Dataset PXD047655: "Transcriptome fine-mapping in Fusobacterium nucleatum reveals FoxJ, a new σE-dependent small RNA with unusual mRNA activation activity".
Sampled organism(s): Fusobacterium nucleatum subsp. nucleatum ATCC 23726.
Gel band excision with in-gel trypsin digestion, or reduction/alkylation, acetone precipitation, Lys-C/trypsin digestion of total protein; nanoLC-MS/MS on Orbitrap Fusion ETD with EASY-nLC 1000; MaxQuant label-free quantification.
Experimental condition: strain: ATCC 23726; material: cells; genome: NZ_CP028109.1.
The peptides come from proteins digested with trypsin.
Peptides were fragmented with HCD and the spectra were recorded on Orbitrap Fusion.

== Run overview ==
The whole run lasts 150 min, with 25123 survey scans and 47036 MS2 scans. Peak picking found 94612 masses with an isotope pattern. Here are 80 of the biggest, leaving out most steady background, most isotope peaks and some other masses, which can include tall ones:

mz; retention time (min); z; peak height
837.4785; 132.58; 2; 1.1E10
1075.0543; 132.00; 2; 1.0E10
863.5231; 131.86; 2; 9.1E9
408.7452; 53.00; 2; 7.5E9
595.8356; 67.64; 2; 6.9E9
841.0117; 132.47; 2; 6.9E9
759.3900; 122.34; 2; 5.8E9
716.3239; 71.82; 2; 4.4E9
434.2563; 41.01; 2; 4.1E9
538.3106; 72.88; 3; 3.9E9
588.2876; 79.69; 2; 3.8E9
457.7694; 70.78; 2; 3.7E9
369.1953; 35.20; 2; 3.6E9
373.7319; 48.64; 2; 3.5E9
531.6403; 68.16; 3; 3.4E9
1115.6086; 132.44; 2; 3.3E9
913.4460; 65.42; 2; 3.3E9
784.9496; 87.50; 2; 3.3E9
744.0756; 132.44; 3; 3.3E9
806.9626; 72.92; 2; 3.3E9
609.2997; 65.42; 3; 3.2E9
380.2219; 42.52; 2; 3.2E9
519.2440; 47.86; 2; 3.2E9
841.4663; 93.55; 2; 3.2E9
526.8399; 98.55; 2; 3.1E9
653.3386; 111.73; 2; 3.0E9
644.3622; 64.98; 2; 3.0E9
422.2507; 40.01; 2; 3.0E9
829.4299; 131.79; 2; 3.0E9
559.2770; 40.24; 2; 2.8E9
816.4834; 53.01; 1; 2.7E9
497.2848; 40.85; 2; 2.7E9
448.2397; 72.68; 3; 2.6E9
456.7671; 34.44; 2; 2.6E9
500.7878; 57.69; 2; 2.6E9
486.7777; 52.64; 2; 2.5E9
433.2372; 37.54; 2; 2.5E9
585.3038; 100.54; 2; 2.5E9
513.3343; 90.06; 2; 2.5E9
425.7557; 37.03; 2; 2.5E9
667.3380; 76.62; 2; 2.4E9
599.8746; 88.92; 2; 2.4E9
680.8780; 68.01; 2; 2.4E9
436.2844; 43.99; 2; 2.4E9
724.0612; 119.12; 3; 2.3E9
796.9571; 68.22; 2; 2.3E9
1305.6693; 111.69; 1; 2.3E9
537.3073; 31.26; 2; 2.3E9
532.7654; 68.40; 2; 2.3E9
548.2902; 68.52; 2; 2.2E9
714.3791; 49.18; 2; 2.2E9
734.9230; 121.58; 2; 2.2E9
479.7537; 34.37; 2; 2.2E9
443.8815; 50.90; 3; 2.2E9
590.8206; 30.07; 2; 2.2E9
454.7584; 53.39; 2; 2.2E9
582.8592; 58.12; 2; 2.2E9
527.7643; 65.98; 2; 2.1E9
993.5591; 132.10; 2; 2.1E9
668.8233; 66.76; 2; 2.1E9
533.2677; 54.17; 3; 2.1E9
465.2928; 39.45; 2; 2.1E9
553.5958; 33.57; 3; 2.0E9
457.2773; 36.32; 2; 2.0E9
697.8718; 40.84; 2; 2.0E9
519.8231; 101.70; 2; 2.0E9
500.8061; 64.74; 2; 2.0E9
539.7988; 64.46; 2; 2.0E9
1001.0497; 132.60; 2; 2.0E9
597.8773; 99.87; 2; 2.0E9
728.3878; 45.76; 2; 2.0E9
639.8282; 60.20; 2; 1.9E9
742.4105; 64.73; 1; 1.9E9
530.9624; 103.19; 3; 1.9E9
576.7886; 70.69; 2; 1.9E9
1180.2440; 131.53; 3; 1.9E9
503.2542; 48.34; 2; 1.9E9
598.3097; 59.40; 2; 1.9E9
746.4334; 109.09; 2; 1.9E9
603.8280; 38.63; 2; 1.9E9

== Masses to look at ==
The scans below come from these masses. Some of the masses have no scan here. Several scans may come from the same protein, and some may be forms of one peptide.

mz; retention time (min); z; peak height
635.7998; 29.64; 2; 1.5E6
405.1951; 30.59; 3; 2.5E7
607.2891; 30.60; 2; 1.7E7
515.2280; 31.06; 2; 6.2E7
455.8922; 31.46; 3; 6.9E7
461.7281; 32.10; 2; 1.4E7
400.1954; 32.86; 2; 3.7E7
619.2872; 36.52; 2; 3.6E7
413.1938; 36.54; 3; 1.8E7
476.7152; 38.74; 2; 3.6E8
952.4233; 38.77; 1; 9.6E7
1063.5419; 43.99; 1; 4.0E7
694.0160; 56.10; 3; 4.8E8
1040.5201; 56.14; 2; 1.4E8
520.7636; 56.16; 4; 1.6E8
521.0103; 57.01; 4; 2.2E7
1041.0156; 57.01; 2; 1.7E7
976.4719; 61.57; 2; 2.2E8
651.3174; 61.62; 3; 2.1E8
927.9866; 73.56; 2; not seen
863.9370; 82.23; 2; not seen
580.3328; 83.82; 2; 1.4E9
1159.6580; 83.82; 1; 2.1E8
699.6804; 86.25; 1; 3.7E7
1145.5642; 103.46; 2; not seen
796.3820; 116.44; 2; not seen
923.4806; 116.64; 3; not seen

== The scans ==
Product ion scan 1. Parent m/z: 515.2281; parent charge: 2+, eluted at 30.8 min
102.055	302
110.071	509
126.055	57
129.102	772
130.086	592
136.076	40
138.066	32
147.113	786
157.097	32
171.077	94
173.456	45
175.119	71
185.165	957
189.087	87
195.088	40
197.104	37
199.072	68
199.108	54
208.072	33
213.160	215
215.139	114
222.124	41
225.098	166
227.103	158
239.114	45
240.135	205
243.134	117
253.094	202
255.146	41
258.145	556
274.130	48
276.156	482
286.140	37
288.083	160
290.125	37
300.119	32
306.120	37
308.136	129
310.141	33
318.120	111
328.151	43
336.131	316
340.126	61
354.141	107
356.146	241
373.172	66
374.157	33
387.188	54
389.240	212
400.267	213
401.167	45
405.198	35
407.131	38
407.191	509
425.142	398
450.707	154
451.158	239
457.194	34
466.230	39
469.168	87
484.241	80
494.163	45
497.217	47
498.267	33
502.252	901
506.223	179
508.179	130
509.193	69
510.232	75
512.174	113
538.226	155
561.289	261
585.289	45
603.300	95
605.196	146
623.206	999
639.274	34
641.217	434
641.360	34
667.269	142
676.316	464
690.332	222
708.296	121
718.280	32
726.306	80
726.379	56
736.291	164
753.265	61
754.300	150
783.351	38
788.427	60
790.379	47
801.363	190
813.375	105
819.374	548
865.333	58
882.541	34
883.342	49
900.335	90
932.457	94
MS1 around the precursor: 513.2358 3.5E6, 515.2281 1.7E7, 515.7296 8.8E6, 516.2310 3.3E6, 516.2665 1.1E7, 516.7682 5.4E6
What each peak is: 102.06 a1, 110.07 H immonium, 129.10 y1-18, 130.09 y1-17, 147.11 y1, 189.09 a2, 197.10 int SH-28, 199.07 b2-18, 215.14 int IE-28, 225.10 int SH, 243.13 int IE, 253.09 int HD, 258.15 y2-18, 276.16 y2, 286.14 int GDI, 288.08 int DGD, 336.13 b3-18, 340.13 int SHD, 354.14 b3, 389.24 y3, 401.17 int DGDI, 407.19 y7^2, 425.14 int HDGD, 450.71 y8^2, 451.16 b4-18, 469.17 b4, 506.22 prec-18^2, 508.18 b5-18, 561.29 y5, 623.21 b6-18, 641.22 b6, 676.32 y6, 726.31 a7, 736.29 b7-18, 754.30 b7, 813.38 y7, 865.33 b8-18, 883.34 b8
Possible identities:
1. ESHDGDIEK, 0.99
Source protein: Elongation factor Ts (tsf, Q8R600)

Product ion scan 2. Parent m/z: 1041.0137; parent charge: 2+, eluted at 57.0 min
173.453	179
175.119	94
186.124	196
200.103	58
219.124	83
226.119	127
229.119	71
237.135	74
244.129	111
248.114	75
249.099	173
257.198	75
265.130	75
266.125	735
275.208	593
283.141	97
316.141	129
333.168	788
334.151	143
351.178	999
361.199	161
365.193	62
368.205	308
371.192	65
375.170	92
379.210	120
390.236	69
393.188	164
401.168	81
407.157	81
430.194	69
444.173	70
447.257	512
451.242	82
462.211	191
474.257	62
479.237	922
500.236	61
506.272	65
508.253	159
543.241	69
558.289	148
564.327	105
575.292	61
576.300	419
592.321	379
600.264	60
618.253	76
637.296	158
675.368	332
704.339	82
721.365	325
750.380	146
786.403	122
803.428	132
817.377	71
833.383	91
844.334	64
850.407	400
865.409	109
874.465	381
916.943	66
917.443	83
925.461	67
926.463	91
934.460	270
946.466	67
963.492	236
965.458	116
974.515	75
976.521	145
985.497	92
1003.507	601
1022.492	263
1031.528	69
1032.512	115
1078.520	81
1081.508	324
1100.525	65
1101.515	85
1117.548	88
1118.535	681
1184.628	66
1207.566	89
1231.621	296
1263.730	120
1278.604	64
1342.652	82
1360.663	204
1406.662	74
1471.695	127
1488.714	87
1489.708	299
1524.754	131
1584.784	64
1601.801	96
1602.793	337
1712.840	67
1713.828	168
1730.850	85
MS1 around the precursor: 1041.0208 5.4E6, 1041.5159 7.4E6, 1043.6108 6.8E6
What each peak is: 186.12 a2, 200.10 int AQ, 229.12 int LN[Deamidated], 237.14 int VH, 244.13 int DK, 257.20 y2-18, 266.13 int HQ, 275.21 y2, 333.17 b3-18, 334.15 b3-17, 351.18 b3, 365.19 int VHQ, 371.19 int QLE, 379.21 int HQL, 390.24 y3, 401.17 int VEGD, 430.19 int EGDK, 444.17 int N[Deamidated]EAQ, 447.26 y4, 451.24 a4, 462.21 b4-17, 479.24 b4, 500.24 int QLEE, 508.25 int HQLE, 558.29 y5-18, 564.33 a5, 575.29 b5-17, 576.30 y5, 592.32 b5, 675.37 y6, 704.34 b6-17, 721.37 b6, 786.40 y7-17, 803.43 y7, 833.38 b7-17, 850.41 b7, 874.47 y8, 925.46 y16-18^2, 934.46 y16^2, 946.47 b8-17, 963.49 b8, 985.50 y9-18, 1003.51 y9, 1078.52 b9, 1100.53 y10-18, 1101.52 y10-17, 1118.54 y10, 1207.57 b10, 1231.62 y11, 1278.60 b11, 1342.65 y12-18, 1360.66 y12, 1406.66 b12, 1471.70 y13-18, 1488.71 b13-17, 1489.71 y13, 1584.78 y14-18, 1602.79 y14, 1712.84 y15-18, 1713.83 y15-17, 1730.85 y15
Possible identities:
1. NVHQLEELN[Deamidated]EAQVEGDKK, 0.99
Source protein: Elongation factor Ts (tsf, Q8R600)

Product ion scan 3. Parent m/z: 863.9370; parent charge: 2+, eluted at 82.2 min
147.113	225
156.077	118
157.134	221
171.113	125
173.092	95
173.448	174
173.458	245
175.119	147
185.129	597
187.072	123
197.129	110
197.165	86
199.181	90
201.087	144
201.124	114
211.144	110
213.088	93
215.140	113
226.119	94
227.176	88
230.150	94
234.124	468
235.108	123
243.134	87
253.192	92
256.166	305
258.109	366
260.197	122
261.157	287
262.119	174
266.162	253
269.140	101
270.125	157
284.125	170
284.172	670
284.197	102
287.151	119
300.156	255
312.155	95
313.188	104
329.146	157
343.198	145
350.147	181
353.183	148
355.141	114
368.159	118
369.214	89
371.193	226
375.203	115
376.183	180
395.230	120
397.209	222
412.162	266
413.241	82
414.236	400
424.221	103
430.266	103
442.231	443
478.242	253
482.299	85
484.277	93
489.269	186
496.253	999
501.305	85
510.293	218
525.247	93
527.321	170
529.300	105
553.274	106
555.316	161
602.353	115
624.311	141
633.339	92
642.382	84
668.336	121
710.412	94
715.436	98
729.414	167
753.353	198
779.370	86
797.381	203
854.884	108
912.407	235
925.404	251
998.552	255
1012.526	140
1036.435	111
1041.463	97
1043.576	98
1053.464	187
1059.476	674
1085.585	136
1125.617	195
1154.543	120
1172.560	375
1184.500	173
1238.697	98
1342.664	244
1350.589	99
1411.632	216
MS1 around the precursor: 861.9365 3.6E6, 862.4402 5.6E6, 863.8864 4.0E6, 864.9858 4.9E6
What each peak is: 147.11 y1, 157.13 a2, 185.13 b2, 256.17 b3, 258.11 int AEG, 266.16 y2-18, 284.17 y2, 284.20 int GLI, 300.16 int EGL, 329.15 int AAEG, 350.15 int PDH, 371.19 int AEGL, 413.24 int EGLI, 414.24 a5, 424.22 b5-18, 442.23 b5, 478.24 y4-18, 496.25 y4, 527.32 a6, 555.32 b6, 668.34 y6, 779.37 y7-18, 797.38 y7, 912.41 y8, 1041.46 y9-18, 1059.48 y9, 1154.54 y10-18, 1172.56 y10, 1342.66 y12
Possible identities:
1. IAAEGLIFDEATPDHK, 0.99
Source protein: Elongation factor Ts (tsf, Q8R600)
Probably mixed in: KTGELLSPGEIIIDNK (2+), giving 230.15 b2, 261.16 y2, 376.18 y3, 489.27 y4, 529.30 b5, 602.35 y5, 642.38 b6, 715.44 y6, 729.41 b7, 998.55 y9, 1012.53 b10, 1085.59 y10, 1125.62 b11, 1238.70 b12

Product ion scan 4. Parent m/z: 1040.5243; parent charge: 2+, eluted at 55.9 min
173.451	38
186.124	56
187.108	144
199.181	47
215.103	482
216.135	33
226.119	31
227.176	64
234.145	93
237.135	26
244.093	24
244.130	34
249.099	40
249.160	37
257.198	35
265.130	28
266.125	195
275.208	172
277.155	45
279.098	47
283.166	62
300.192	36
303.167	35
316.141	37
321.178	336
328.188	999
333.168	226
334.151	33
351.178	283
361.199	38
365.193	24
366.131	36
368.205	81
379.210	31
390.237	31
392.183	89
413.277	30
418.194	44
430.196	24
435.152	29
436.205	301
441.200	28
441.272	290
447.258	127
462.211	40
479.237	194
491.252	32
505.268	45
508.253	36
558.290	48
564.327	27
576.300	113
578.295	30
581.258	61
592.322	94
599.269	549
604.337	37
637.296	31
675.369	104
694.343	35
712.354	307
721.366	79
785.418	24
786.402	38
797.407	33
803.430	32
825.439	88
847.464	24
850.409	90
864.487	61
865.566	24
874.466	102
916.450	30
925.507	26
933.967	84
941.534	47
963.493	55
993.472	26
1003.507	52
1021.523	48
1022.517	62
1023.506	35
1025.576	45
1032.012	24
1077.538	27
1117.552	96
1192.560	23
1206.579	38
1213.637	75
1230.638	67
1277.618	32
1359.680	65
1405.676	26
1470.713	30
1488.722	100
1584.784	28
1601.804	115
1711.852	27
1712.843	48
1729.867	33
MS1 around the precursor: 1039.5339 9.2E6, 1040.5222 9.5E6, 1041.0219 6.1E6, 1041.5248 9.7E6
Compared with scan 2, the neutral mass is about 0.98 Da lighter. Shared peaks include that scan's y2, y3, y4, y5, y6, y7, y8 and y9. Moved by the same mass: that scan's b9 to 1077.54, b10 to 1206.58, b11 to 1277.62, b12 to 1405.68, y10 to 1117.55.
What each peak is: 186.12 a2, 257.20 y2-18, 275.21 y2, 333.17 b3-18, 334.15 b3-17, 351.18 b3, 365.19 int VHQ, 379.21 int HQL, 390.24 y3, 430.20 int EGDK, 447.26 y4, 462.21 b4-17, 479.24 b4, 508.25 int HQLE, 558.29 y5-18, 564.33 a5, 576.30 y5, 592.32 b5, 675.37 y6, 694.34 b12-18^2, 721.37 b6, 785.42 y7-18, 786.40 y7-17, 803.43 y7, 850.41 b7, 874.47 y8, 933.97 y16^2, 963.49 b8, 1003.51 y9, 1032.01 prec-17^2, 1077.54 b9, 1117.55 y10, 1206.58 b10, 1230.64 y11, 1277.62 b11, 1359.68 y12, 1405.68 b12, 1470.71 y13-18, 1488.72 y13, 1584.78 y14-17, 1601.80 y14, 1711.85 y15-18, 1712.84 y15-17, 1729.87 y15
Possible identities:
1. NVHQLEELNEAQVEGDKK, 0.99
Source protein: Elongation factor Ts (tsf, Q8R600)

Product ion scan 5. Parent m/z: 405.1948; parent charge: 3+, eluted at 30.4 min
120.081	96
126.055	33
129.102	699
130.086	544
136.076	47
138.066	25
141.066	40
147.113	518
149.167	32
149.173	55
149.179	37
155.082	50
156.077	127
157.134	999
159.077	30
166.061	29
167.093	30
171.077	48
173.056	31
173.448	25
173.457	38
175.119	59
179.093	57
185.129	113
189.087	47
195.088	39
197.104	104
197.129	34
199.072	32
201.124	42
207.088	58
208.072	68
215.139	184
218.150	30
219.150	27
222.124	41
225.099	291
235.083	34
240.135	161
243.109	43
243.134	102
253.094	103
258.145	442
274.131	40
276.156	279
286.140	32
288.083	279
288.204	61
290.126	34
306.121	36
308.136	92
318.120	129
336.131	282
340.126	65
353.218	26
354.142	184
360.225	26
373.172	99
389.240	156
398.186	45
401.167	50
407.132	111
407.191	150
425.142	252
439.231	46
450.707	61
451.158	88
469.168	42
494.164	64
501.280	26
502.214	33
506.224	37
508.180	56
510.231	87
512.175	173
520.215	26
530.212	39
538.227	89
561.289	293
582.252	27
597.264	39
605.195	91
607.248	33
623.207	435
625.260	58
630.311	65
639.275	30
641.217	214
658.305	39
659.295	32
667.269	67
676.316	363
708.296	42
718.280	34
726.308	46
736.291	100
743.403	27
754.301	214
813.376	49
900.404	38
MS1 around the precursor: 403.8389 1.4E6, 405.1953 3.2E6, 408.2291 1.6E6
Against scan 1, the neutral mass is about 184.12 Da heavier. The peaks in common include that scan's y1, y2, y3, y5, y6, y7, y7^2 and y8^2.
What each peak is: 129.10 y1-18, 130.09 y1-17, 147.11 y1, 157.13 a2, 185.13 b2, 258.15 y2-18, 276.16 y2, 286.14 int GDI, 288.08 int DGD, 336.13 int ESH-18, 340.13 int SHD, 354.14 int ESH, 389.24 y3, 398.19 y7-18^2, 401.17 int DGDI, 407.19 y7^2, 425.14 int HDGD, 450.71 y8^2, 469.17 int ESHD, 506.22 y9-18^2, 561.29 y5, 658.31 y6-18, 659.30 y6-17, 676.32 y6, 813.38 y7, 900.40 y8
Possible identities:
1. ALESHDGDIEK, 0.99
Source protein: Elongation factor Ts (tsf, Q8R600)

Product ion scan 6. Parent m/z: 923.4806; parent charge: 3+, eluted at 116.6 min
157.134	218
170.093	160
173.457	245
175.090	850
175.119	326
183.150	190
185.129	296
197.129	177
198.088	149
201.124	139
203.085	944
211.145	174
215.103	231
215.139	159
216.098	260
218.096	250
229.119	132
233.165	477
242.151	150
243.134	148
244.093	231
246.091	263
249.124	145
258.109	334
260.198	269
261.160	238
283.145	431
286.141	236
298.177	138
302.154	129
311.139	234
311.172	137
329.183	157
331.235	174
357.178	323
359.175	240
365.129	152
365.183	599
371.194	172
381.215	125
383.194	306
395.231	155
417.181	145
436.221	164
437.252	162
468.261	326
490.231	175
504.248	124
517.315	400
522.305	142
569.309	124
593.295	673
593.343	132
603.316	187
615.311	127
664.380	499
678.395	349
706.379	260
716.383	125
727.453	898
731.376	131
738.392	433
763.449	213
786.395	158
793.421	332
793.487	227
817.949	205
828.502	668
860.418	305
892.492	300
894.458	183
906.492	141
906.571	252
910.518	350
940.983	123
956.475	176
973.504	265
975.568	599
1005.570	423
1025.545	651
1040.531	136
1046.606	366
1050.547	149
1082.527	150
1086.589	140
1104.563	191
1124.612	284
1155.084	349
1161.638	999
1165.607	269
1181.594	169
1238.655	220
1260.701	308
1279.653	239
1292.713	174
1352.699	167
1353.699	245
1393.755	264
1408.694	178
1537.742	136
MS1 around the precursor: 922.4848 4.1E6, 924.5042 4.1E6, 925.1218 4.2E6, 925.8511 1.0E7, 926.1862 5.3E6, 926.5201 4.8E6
What each peak is: 175.12 y1, 437.25 y3, 678.40 y5, 793.42 y6, 892.49 y7, 1005.57 y8, 1165.61 y9, 1279.65 y10, 1408.69 y11, 1537.74 y12
Possible identities:
1. ILIGKMHKFYEENC[Carbamidomethyl]LVDQIYVR, 0.90
Source protein: a variant or close relative of Elongation factor Ts (tsf, Q8R600)

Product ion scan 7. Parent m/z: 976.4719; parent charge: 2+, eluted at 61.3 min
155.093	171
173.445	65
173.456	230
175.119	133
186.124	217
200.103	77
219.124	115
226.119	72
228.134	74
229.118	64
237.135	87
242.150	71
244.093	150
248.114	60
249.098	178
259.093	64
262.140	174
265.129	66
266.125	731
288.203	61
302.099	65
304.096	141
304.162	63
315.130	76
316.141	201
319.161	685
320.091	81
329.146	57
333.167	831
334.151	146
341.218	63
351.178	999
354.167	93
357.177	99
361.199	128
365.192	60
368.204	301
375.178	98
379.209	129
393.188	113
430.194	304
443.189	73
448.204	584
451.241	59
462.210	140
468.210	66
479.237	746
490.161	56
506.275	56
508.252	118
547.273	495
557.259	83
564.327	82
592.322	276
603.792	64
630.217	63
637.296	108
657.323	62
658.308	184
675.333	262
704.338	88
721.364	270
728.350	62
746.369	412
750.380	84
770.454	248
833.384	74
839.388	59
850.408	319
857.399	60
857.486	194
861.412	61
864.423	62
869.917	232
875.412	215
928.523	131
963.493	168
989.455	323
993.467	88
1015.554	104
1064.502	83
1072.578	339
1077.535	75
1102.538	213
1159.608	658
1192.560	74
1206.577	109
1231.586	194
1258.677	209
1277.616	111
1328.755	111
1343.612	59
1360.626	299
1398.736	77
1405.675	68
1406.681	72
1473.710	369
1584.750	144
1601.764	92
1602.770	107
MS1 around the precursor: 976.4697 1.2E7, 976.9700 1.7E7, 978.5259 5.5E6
Against scan 4, this peptide measures about 128.10 Da lighter. Recurring here: that scan's b5, b6, b7, b8, b9, b10, b11 and b12. Shifted by that mass: that scan's y3 to 262.14 (y2 here), y4 to 319.16 (y3 here), y5 to 448.20 (y4 here), y6 to 547.27 (y5 here), y7 to 675.33 (y6 here).
What each peak is: 186.12 a2, 200.10 int AQ, 228.13 int LN, 229.12 int VE, 237.14 int VH, 242.15 int QL, 244.09 int NE, 259.09 int EE, 262.14 y2, 266.13 int HQ, 302.10 int EGD, 315.13 int NEA, 319.16 y3, 329.15 int EAQ, 333.17 b3-18, 334.15 b3-17, 351.18 b3, 357.18 int ELN, 365.19 int VHQ, 379.21 int HQL, 430.19 y4-18, 443.19 int NEAQ, 448.20 y4, 451.24 a4, 462.21 b4-17, 479.24 b4, 508.25 int HQLE, 547.27 y5, 564.33 a5, 592.32 b5, 603.79 b10^2, 657.32 y6-18, 658.31 y6-17, 675.33 y6, 704.34 b6-17, 721.36 b6, 746.37 y7, 833.38 b7-17, 850.41 b7, 857.40 y8-18, 861.41 y15-17^2, 869.92 y15^2, 875.41 y8, 963.49 b8, 989.46 y9, 1077.54 b9, 1102.54 y10, 1206.58 b10, 1231.59 y11, 1277.62 b11, 1360.63 y12, 1405.68 b12, 1406.68 b12+i, 1473.71 y13, 1584.75 y14-17, 1601.76 y14, 1602.77 y14+i
Possible identities:
1. NVHQLEELNEAQVEGDK, 0.99
Source protein: Elongation factor Ts (tsf, Q8R600)

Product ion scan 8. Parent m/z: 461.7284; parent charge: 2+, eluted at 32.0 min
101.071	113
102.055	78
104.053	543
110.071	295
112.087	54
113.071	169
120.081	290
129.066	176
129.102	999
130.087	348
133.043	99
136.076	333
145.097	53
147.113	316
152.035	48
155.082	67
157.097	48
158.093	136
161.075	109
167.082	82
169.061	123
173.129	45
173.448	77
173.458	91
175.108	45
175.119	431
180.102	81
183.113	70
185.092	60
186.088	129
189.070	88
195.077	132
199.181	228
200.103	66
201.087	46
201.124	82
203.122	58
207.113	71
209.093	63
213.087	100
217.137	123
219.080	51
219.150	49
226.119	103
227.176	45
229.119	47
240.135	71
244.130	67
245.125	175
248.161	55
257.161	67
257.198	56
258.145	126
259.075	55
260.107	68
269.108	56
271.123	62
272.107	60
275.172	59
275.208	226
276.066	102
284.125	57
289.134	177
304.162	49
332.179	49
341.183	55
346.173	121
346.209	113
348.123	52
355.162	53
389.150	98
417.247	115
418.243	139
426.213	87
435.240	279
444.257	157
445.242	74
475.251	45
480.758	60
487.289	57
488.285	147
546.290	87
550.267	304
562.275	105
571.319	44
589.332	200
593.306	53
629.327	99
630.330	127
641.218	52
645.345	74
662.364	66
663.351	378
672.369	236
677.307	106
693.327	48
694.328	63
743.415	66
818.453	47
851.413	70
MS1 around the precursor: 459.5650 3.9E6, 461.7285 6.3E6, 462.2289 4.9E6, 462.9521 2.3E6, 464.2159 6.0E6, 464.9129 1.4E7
What each peak is: 101.07 a2, 104.05 M immonium, 129.07 b2, 129.10 y1-18, 130.09 y1-17, 133.04 C(cam) immonium, 147.11 y1, 257.20 y2-18, 260.11 b3, 275.21 y2, 332.18 y5^2, 389.15 int LDC[Carbamidomethyl], 426.21 y7^2, 435.24 y3, 550.27 y4, 645.35 y5-18, 663.35 y5, 851.41 y7
Possible identities:
1. AGMLDC[Carbamidomethyl]KK, 0.99
Source protein: Elongation factor Ts (tsf, Q8R600)

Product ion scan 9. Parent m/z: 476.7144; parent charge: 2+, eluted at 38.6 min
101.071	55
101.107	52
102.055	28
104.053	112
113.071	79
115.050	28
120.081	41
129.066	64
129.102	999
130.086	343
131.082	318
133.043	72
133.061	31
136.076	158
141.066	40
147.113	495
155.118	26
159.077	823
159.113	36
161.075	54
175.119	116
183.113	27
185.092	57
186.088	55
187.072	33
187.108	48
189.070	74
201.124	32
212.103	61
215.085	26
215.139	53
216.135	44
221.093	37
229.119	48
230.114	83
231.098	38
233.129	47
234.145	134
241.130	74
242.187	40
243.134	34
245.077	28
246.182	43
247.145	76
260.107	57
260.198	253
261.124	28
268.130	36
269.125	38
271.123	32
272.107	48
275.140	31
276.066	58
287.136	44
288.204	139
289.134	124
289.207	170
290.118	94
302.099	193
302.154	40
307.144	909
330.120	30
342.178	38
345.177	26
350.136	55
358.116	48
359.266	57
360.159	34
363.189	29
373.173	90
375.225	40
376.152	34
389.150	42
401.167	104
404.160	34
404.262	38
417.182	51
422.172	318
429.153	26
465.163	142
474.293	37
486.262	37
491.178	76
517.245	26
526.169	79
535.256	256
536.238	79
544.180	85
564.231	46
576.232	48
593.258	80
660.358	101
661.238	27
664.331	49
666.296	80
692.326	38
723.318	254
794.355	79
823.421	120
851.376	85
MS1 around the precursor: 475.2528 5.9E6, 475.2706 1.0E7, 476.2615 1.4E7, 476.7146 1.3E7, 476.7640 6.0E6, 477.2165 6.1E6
What each peak is: 101.07 int GA-28, 101.11 K immonium, 104.05 M immonium, 129.07 int GA, 129.10 y1-18, 130.09 y1-17, 131.08 a2, 133.04 C(cam) immonium, 141.07 b2-18, 147.11 y1, 159.08 b2, 161.08 int GM-28, 186.09 int GAG, 189.07 int GM, 201.12 int LD-28, 212.10 b3-18, 229.12 int LD, 230.11 b3, 260.11 int AGM, 268.13 y4^2, 269.13 b4-18, 276.07 int DC[Carbamidomethyl], 287.14 b4, 289.13 y2-18, 290.12 y2-17, 302.15 int GML, 307.14 y2, 360.16 int MLD, 389.15 int LDC[Carbamidomethyl], 404.16 y3-18, 417.18 int GMLD, 422.17 y3, 517.25 y4-18, 535.26 y4, 666.30 y5, 723.32 y6, 794.36 y7, 851.38 y8
Possible identities:
1. TGAGMLDC[Carbamidomethyl]K, 0.99
Source protein: Elongation factor Ts (tsf, Q8R600)
Probably mixed in: KYGEDVLK (2+), giving 260.20 y2, 359.27 y3, 474.29 y4, 593.26 b5, 660.36 y6, 692.33 b6, 823.42 y7

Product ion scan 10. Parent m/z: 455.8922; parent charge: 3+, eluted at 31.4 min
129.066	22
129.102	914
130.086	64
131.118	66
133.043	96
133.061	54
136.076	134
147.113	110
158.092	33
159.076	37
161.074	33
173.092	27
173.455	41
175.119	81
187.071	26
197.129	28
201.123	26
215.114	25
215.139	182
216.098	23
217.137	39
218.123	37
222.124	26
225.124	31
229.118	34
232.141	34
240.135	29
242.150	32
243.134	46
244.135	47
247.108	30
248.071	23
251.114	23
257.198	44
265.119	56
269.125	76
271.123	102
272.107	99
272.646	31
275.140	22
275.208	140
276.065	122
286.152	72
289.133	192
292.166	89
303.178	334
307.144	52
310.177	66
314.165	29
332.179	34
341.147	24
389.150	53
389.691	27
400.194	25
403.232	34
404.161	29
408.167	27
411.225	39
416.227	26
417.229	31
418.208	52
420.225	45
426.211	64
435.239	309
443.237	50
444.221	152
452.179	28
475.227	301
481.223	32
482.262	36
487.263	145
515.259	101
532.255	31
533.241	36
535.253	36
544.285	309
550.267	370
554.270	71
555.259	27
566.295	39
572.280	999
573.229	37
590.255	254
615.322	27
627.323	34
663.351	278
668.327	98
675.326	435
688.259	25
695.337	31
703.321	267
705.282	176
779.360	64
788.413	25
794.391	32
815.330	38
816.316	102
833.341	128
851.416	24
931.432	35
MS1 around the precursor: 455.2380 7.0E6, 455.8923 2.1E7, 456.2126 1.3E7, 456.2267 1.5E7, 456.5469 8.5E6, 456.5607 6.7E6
Relative to scan 8, this peptide measures about 443.21 Da heavier. Recurring here: scan 8's y1, y2, y3, y4, y5, y5^2, y7 and y7^2. Moved by the same mass: that scan's b2 to 572.28 (b6 here), b3 to 703.32 (b7 here).
What each peak is: 129.10 y1-18, 130.09 y1-17, 133.04 C(cam) immonium, 147.11 y1, 218.12 y3^2, 257.20 y2-18, 269.13 b2-17, 275.21 y2, 286.15 b2, 332.18 y5^2, 389.15 int LDC[Carbamidomethyl], 400.19 b8-17^2, 404.16 int DC[Carbamidomethyl]K, 416.23 a4, 417.23 y3-18, 418.21 y3-17, 426.21 y7^2, 435.24 y3, 444.22 b4, 487.26 a5, 515.26 b5, 532.26 y4-18, 533.24 y4-17, 544.29 a6, 550.27 y4, 554.27 b6-18, 572.28 b6, 663.35 y5, 675.33 a7, 703.32 b7, 794.39 y6, 851.42 y7, 931.43 b9
Possible identities:
1. ERTGAGMLDC[Carbamidomethyl]KK, 0.99
Source protein: Elongation factor Ts (tsf, Q8R600)

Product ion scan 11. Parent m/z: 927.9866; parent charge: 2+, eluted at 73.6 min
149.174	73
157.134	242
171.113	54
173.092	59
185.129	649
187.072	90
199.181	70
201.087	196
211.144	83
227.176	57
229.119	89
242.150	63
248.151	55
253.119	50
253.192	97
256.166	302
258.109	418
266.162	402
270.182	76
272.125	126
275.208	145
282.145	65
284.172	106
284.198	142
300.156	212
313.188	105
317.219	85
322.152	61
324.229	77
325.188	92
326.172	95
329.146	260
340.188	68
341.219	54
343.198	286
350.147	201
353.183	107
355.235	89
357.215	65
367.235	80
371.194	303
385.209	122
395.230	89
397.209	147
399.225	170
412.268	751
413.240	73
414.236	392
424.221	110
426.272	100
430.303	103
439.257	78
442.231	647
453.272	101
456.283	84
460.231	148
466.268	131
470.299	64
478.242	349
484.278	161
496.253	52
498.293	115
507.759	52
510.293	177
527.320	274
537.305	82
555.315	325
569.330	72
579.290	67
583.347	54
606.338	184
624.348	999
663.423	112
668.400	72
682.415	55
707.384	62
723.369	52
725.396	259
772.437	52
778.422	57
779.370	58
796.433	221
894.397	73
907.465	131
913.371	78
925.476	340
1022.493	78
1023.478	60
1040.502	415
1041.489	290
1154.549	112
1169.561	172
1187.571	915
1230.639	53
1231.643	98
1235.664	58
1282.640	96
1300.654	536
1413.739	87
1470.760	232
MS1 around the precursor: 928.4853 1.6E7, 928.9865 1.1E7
Relative to scan 3, this peptide measures about 128.10 Da heavier. Shared peaks include that scan's b2, b3, b5 and b6. Shifted by that mass: that scan's y1 to 275.21 (y2 here), y2 to 412.27 (y3 here), y4 to 624.35 (y5 here), y6 to 796.43 (y7 here), y7 to 925.48 (y8 here).
What each peak is: 157.13 a2, 171.11 int GL, 173.09 int AT, 185.13 b2, 187.07 int EG, 199.18 int LI-28, 201.09 int AE, 227.18 int LI, 256.17 b3, 258.11 int AEG, 266.16 int HK, 272.13 int AAE, 275.21 y2, 282.15 int EGL-18, 284.20 int GLI, 300.16 int EGL, 329.15 int AAEG, 350.15 int PDH, 357.22 a4, 371.19 int AEGL, 385.21 b4, 412.27 y3, 413.24 int EGLI, 414.24 a5, 424.22 b5-18, 442.23 b5, 478.24 int PDHK, 527.32 a6, 537.31 b6-18, 555.32 b6, 606.34 y5-18, 624.35 y5, 668.40 b7, 725.40 y6, 778.42 y7-18, 796.43 y7, 907.47 y8-18, 925.48 y8, 1022.49 y9-18, 1023.48 y9-17, 1040.50 y9, 1169.56 y10-18, 1187.57 y10, 1282.64 y11-18, 1300.65 y11, 1413.74 y12, 1470.76 y13
Possible identities:
1. IAAEGLIFDEATPDHKK, 0.99
Source protein: Elongation factor Ts (tsf, Q8R600)

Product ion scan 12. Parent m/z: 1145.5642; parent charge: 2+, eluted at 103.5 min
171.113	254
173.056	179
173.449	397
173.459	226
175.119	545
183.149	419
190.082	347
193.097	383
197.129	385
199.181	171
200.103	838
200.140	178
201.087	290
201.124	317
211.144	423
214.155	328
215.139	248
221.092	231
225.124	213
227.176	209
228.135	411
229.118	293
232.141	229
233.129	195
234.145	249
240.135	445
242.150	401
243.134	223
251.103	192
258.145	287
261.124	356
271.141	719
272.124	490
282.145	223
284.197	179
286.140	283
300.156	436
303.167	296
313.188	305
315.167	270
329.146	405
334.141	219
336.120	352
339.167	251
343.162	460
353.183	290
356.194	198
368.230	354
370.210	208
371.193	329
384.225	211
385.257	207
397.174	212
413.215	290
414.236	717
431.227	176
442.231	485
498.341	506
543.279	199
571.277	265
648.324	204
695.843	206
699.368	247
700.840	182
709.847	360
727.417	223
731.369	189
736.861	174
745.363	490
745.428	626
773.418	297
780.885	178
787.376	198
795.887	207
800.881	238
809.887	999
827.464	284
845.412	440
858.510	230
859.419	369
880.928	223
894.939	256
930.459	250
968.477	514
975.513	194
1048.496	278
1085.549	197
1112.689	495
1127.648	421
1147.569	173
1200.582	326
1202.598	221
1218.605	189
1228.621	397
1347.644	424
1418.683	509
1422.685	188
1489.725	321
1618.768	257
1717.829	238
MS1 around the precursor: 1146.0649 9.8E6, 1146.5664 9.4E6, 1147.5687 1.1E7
What each peak is: 173.06 y2-17, 190.08 y2, 242.15 int VAA, 271.14 int AAQ, 272.12 b3, 282.15 int GIE-18, 286.14 y3-17, 300.16 int GIE, 303.17 y3, 313.19 int AQI, 329.15 b4, 334.14 int DFA, 343.16 int GDGI, 356.19 int QIN, 370.21 int VAAQ, 371.19 int AAEV, 384.23 int AAQI, 413.22 y4-18, 414.24 a5, 431.23 y4, 442.23 b5, 543.28 a6, 571.28 b6, 699.37 b7, 700.84 b13-18^2, 709.85 b13^2, 745.36 b14^2, 787.38 y15-18^2, 800.88 b15-18^2, 809.89 b15^2, 827.46 b8, 859.42 b16^2, 894.94 b17^2, 930.46 b18^2, 1085.55 b10, 1200.58 b11, 1347.64 b12, 1418.68 b13, 1489.73 b14, 1618.77 b15, 1717.83 b16
Possible identities:
1. VGDGIEKKEEDFAAEVAAQING, 0.99
Source protein: a variant or close relative of Elongation factor Ts (tsf, Q8R600)

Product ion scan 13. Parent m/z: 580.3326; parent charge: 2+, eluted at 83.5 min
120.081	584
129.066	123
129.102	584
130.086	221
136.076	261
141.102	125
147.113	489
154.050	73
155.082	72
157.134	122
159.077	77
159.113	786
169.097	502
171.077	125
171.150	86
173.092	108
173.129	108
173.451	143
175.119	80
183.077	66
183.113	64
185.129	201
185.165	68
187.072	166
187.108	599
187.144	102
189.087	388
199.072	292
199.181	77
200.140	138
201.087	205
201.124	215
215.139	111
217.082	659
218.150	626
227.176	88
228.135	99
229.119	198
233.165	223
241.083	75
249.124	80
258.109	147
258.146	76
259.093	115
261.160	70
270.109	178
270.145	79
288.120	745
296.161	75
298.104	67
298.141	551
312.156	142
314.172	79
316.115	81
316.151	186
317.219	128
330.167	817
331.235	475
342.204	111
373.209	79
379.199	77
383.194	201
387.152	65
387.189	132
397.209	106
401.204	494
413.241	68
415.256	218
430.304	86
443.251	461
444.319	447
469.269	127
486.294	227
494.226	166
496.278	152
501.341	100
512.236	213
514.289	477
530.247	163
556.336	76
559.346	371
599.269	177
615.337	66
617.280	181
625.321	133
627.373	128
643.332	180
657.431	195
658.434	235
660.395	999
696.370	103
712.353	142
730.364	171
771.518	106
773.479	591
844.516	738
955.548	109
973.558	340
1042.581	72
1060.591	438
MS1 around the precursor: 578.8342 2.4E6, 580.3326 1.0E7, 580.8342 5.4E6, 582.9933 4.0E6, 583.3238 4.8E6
What each peak is: 129.10 y1-18, 130.09 y1-17, 147.11 y1, 159.11 a2, 169.10 b2-18, 187.11 b2, 200.14 y2-18, 201.12 y2-17, 218.15 y2, 270.11 int SEA-18, 288.12 int SEA, 296.16 int EAL-18, 298.14 b3-18, 312.16 int LTD-18, 314.17 int EAL, 316.15 b3, 330.17 int LTD, 331.24 y3, 342.20 int DLI, 387.19 b4, 401.20 int SEAL, 413.24 int DLIA, 443.25 int LTDL, 444.32 y4, 559.35 y5, 660.40 y6, 773.48 y7, 844.52 y8, 955.55 y9-18, 973.56 y9, 1042.58 y10-18, 1060.59 y10
Possible identities:
1. VSEALTDLIAK, 0.99
Source protein: Elongation factor Ts (tsf, Q8R600)
Probably mixed in: AGEEIGVALGIK (2+), giving 129.07 b2, 258.11 b3, 317.22 y3, 387.15 b4, 430.30 y4, 501.34 y5, 657.43 y7

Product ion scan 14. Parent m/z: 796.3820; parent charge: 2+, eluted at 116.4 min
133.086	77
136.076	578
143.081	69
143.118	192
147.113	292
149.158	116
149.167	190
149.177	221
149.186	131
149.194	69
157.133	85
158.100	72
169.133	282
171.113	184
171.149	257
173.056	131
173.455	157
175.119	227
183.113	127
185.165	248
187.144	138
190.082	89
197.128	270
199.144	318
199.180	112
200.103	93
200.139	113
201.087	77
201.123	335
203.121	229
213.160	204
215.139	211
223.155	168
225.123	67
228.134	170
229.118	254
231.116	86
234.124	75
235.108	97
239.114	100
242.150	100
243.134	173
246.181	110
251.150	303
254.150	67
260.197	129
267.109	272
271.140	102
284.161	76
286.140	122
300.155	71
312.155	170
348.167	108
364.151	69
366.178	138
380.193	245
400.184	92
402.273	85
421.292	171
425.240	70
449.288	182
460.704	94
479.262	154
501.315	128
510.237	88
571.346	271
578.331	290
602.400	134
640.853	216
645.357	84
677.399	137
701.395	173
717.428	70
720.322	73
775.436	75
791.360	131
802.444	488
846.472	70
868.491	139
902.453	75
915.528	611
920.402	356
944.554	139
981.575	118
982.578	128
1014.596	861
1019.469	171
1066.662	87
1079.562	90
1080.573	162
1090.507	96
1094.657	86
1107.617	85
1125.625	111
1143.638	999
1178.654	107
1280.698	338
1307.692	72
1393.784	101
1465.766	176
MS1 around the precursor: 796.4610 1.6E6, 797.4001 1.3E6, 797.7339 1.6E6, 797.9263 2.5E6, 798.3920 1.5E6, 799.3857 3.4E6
Relative to scan 12, this peptide measures about 698.36 Da lighter. Shared peaks include scan 12's y2. Moved by the same mass, divided by the ion's charge: that scan's b13 to 720.32 (b6 here), b14 to 791.36 (b7 here), b15 to 920.40 (b8 here), b15^2 to 460.70 (b8^2 here), b16 to 1019.47 (b9 here).
What each peak is: 173.06 y2-17, 190.08 y2, 286.14 y3-17, 460.70 b8^2, 510.24 b9^2, 720.32 b6, 791.36 b7, 920.40 b8, 1019.47 b9, 1090.51 b10
Possible identities:
1. KEEDFAAEVAAQING, 0.90
Source protein: a variant or close relative of Elongation factor Ts (tsf, Q8R600)

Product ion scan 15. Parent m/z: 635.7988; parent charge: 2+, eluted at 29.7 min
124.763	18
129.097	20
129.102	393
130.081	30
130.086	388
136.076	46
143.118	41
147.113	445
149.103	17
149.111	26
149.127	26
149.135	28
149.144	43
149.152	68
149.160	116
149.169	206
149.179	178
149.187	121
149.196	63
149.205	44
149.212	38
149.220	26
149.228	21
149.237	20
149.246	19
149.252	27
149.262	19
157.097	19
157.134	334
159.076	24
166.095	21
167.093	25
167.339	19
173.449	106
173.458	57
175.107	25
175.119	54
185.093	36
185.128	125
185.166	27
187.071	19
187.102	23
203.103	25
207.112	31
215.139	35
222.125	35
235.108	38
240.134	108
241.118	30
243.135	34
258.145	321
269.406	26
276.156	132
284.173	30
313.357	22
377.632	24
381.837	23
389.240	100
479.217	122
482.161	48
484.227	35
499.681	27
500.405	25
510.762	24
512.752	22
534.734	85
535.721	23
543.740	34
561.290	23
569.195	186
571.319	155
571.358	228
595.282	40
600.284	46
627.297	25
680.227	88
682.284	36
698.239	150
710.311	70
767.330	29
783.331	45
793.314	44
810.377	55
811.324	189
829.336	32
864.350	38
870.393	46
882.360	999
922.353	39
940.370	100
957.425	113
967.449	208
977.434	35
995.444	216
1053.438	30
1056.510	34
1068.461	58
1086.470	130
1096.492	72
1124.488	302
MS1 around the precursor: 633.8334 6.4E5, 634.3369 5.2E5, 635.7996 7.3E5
Against scan 5, the neutral mass is about 57.02 Da heavier. The peaks in common include scan 5's b2, y1, y2, y3 and y5. Moved by the same mass, divided by the ion's charge: scan 5's y7 to 870.39, y8 to 957.43, y8^2 to 479.22.
What each peak is: 129.10 y1-18, 130.09 y1-17, 147.11 y1, 157.13 a2, 185.13 b2, 215.14 int LE-28, 243.14 int LE, 258.15 y2-18, 276.16 y2, 389.24 y3, 479.22 y8^2, 482.16 int H[Carbamidomethyl]DGD, 534.73 y9-18^2, 543.74 y9^2, 561.29 y5, 595.28 b5, 600.28 y10^2, 710.31 b6, 767.33 b7, 864.35 b8-18, 870.39 y7, 882.36 b8, 957.43 y8, 967.45 a9, 977.43 b9-18, 995.44 b9, 1068.46 y9-18, 1086.47 y9, 1096.49 a10, 1124.49 b10
Possible identities:
1. ALESH[Carbamidomethyl]DGDIEK, 0.75
2. other, 0.25
Source protein: Elongation factor Ts (tsf, Q8R600), if the peptide is right

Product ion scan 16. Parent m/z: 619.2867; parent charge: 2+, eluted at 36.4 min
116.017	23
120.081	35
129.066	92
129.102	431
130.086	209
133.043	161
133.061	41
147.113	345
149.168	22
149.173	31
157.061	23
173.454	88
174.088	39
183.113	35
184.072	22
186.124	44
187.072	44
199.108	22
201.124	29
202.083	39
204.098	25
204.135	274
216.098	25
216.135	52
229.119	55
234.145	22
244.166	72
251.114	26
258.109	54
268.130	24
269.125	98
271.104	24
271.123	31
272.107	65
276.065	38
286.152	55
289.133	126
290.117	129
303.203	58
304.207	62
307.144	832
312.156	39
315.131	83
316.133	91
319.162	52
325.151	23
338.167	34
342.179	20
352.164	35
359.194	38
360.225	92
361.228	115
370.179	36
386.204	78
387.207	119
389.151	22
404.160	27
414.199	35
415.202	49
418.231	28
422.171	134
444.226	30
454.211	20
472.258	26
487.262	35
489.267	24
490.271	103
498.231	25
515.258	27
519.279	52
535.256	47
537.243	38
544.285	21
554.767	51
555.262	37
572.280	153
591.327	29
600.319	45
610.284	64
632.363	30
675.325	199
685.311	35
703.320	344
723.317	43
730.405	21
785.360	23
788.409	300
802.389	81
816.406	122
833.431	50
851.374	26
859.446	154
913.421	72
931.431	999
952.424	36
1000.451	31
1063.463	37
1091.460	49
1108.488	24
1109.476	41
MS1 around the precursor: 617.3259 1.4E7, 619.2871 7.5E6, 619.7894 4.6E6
Against scan 10, the neutral mass is about 128.10 Da lighter. Shared peaks include scan 10's b2, b4, b5, b6, b7, b9 and y1. Shifted by that mass: that scan's y3 to 307.14 (y2 here), y4 to 422.17 (y3 here), y5 to 535.26 (y4 here), y7 to 723.32 (y6 here).
What each peak is: 129.07 int GA, 129.10 y1-18, 130.09 y1-17, 133.04 C(cam) immonium, 147.11 y1, 201.12 int LD-28, 229.12 int LD, 269.13 b2-17, 276.07 int DC[Carbamidomethyl], 286.15 b2, 289.13 y2-18, 290.12 y2-17, 307.14 y2, 352.16 b7^2, 389.15 int LDC[Carbamidomethyl], 404.16 y3-18, 422.17 y3, 444.23 b4, 487.26 a5, 498.23 b5-17, 515.26 b5, 535.26 y4, 544.29 a6, 554.77 y10^2, 572.28 b6, 610.28 prec-18^2, 675.33 a7, 685.31 b7-18, 703.32 b7, 723.32 y6, 788.41 a8, 816.41 b8, 851.37 y8, 913.42 b9-18, 931.43 b9, 952.42 y9, 1063.46 a10, 1091.46 b10
Possible identities:
1. ERTGAGMLDC[Carbamidomethyl]K, 0.99
Source protein: Elongation factor Ts (tsf, Q8R600)
Probably mixed in: NSSTSQITVDGK (2+), giving 202.08 b2, 204.14 y2, 319.16 y3, 418.23 y4, 519.28 y5, 632.36 y6

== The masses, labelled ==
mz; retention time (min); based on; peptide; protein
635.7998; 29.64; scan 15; ALESH[Carbamidomethyl]DGDIEK (uncertain); tsf, if the peptide is right
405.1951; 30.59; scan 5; ALESHDGDIEK; tsf
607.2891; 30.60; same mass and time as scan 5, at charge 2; ALESHDGDIEK; tsf
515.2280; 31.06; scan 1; ESHDGDIEK; tsf
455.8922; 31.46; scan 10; ERTGAGMLDC[Carbamidomethyl]KK; tsf
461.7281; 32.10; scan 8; AGMLDC[Carbamidomethyl]KK; tsf
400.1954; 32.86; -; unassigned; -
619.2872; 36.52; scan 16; ERTGAGMLDC[Carbamidomethyl]K; tsf
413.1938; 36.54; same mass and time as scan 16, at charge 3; ERTGAGMLDC[Carbamidomethyl]K; tsf
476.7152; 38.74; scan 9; TGAGMLDC[Carbamidomethyl]K; tsf
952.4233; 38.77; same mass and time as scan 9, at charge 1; TGAGMLDC[Carbamidomethyl]K; tsf
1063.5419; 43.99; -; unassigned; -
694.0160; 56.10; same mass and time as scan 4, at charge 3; NVHQLEELNEAQVEGDKK; tsf
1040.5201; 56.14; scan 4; NVHQLEELNEAQVEGDKK; tsf
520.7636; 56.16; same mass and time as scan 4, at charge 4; NVHQLEELNEAQVEGDKK; tsf
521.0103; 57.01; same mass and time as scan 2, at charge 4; NVHQLEELN[Deamidated]EAQVEGDKK; tsf
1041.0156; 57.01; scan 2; NVHQLEELN[Deamidated]EAQVEGDKK; tsf
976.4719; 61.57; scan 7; NVHQLEELNEAQVEGDK; tsf
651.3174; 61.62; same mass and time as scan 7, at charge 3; NVHQLEELNEAQVEGDK; tsf
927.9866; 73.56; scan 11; IAAEGLIFDEATPDHKK; tsf
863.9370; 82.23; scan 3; IAAEGLIFDEATPDHK; tsf
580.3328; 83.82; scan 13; VSEALTDLIAK; tsf
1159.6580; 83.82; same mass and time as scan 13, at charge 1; VSEALTDLIAK; tsf
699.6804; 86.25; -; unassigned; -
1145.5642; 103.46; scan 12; VGDGIEKKEEDFAAEVAAQING; a variant or close relative of tsf
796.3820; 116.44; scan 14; KEEDFAAEVAAQING; a variant or close relative of tsf
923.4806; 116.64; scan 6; ILIGKMHKFYEENC[Carbamidomethyl]LVDQIYVR; a variant or close relative of tsf

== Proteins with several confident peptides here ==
- Scans 1, 2, 3, 4, 5, 6, 7, 8, 9, 10, 11, 12, 13, 14 and 16: 14 peptides of Elongation factor Ts (tsf, Q8R600) or of its close relatives. Scan 15 may belong here too.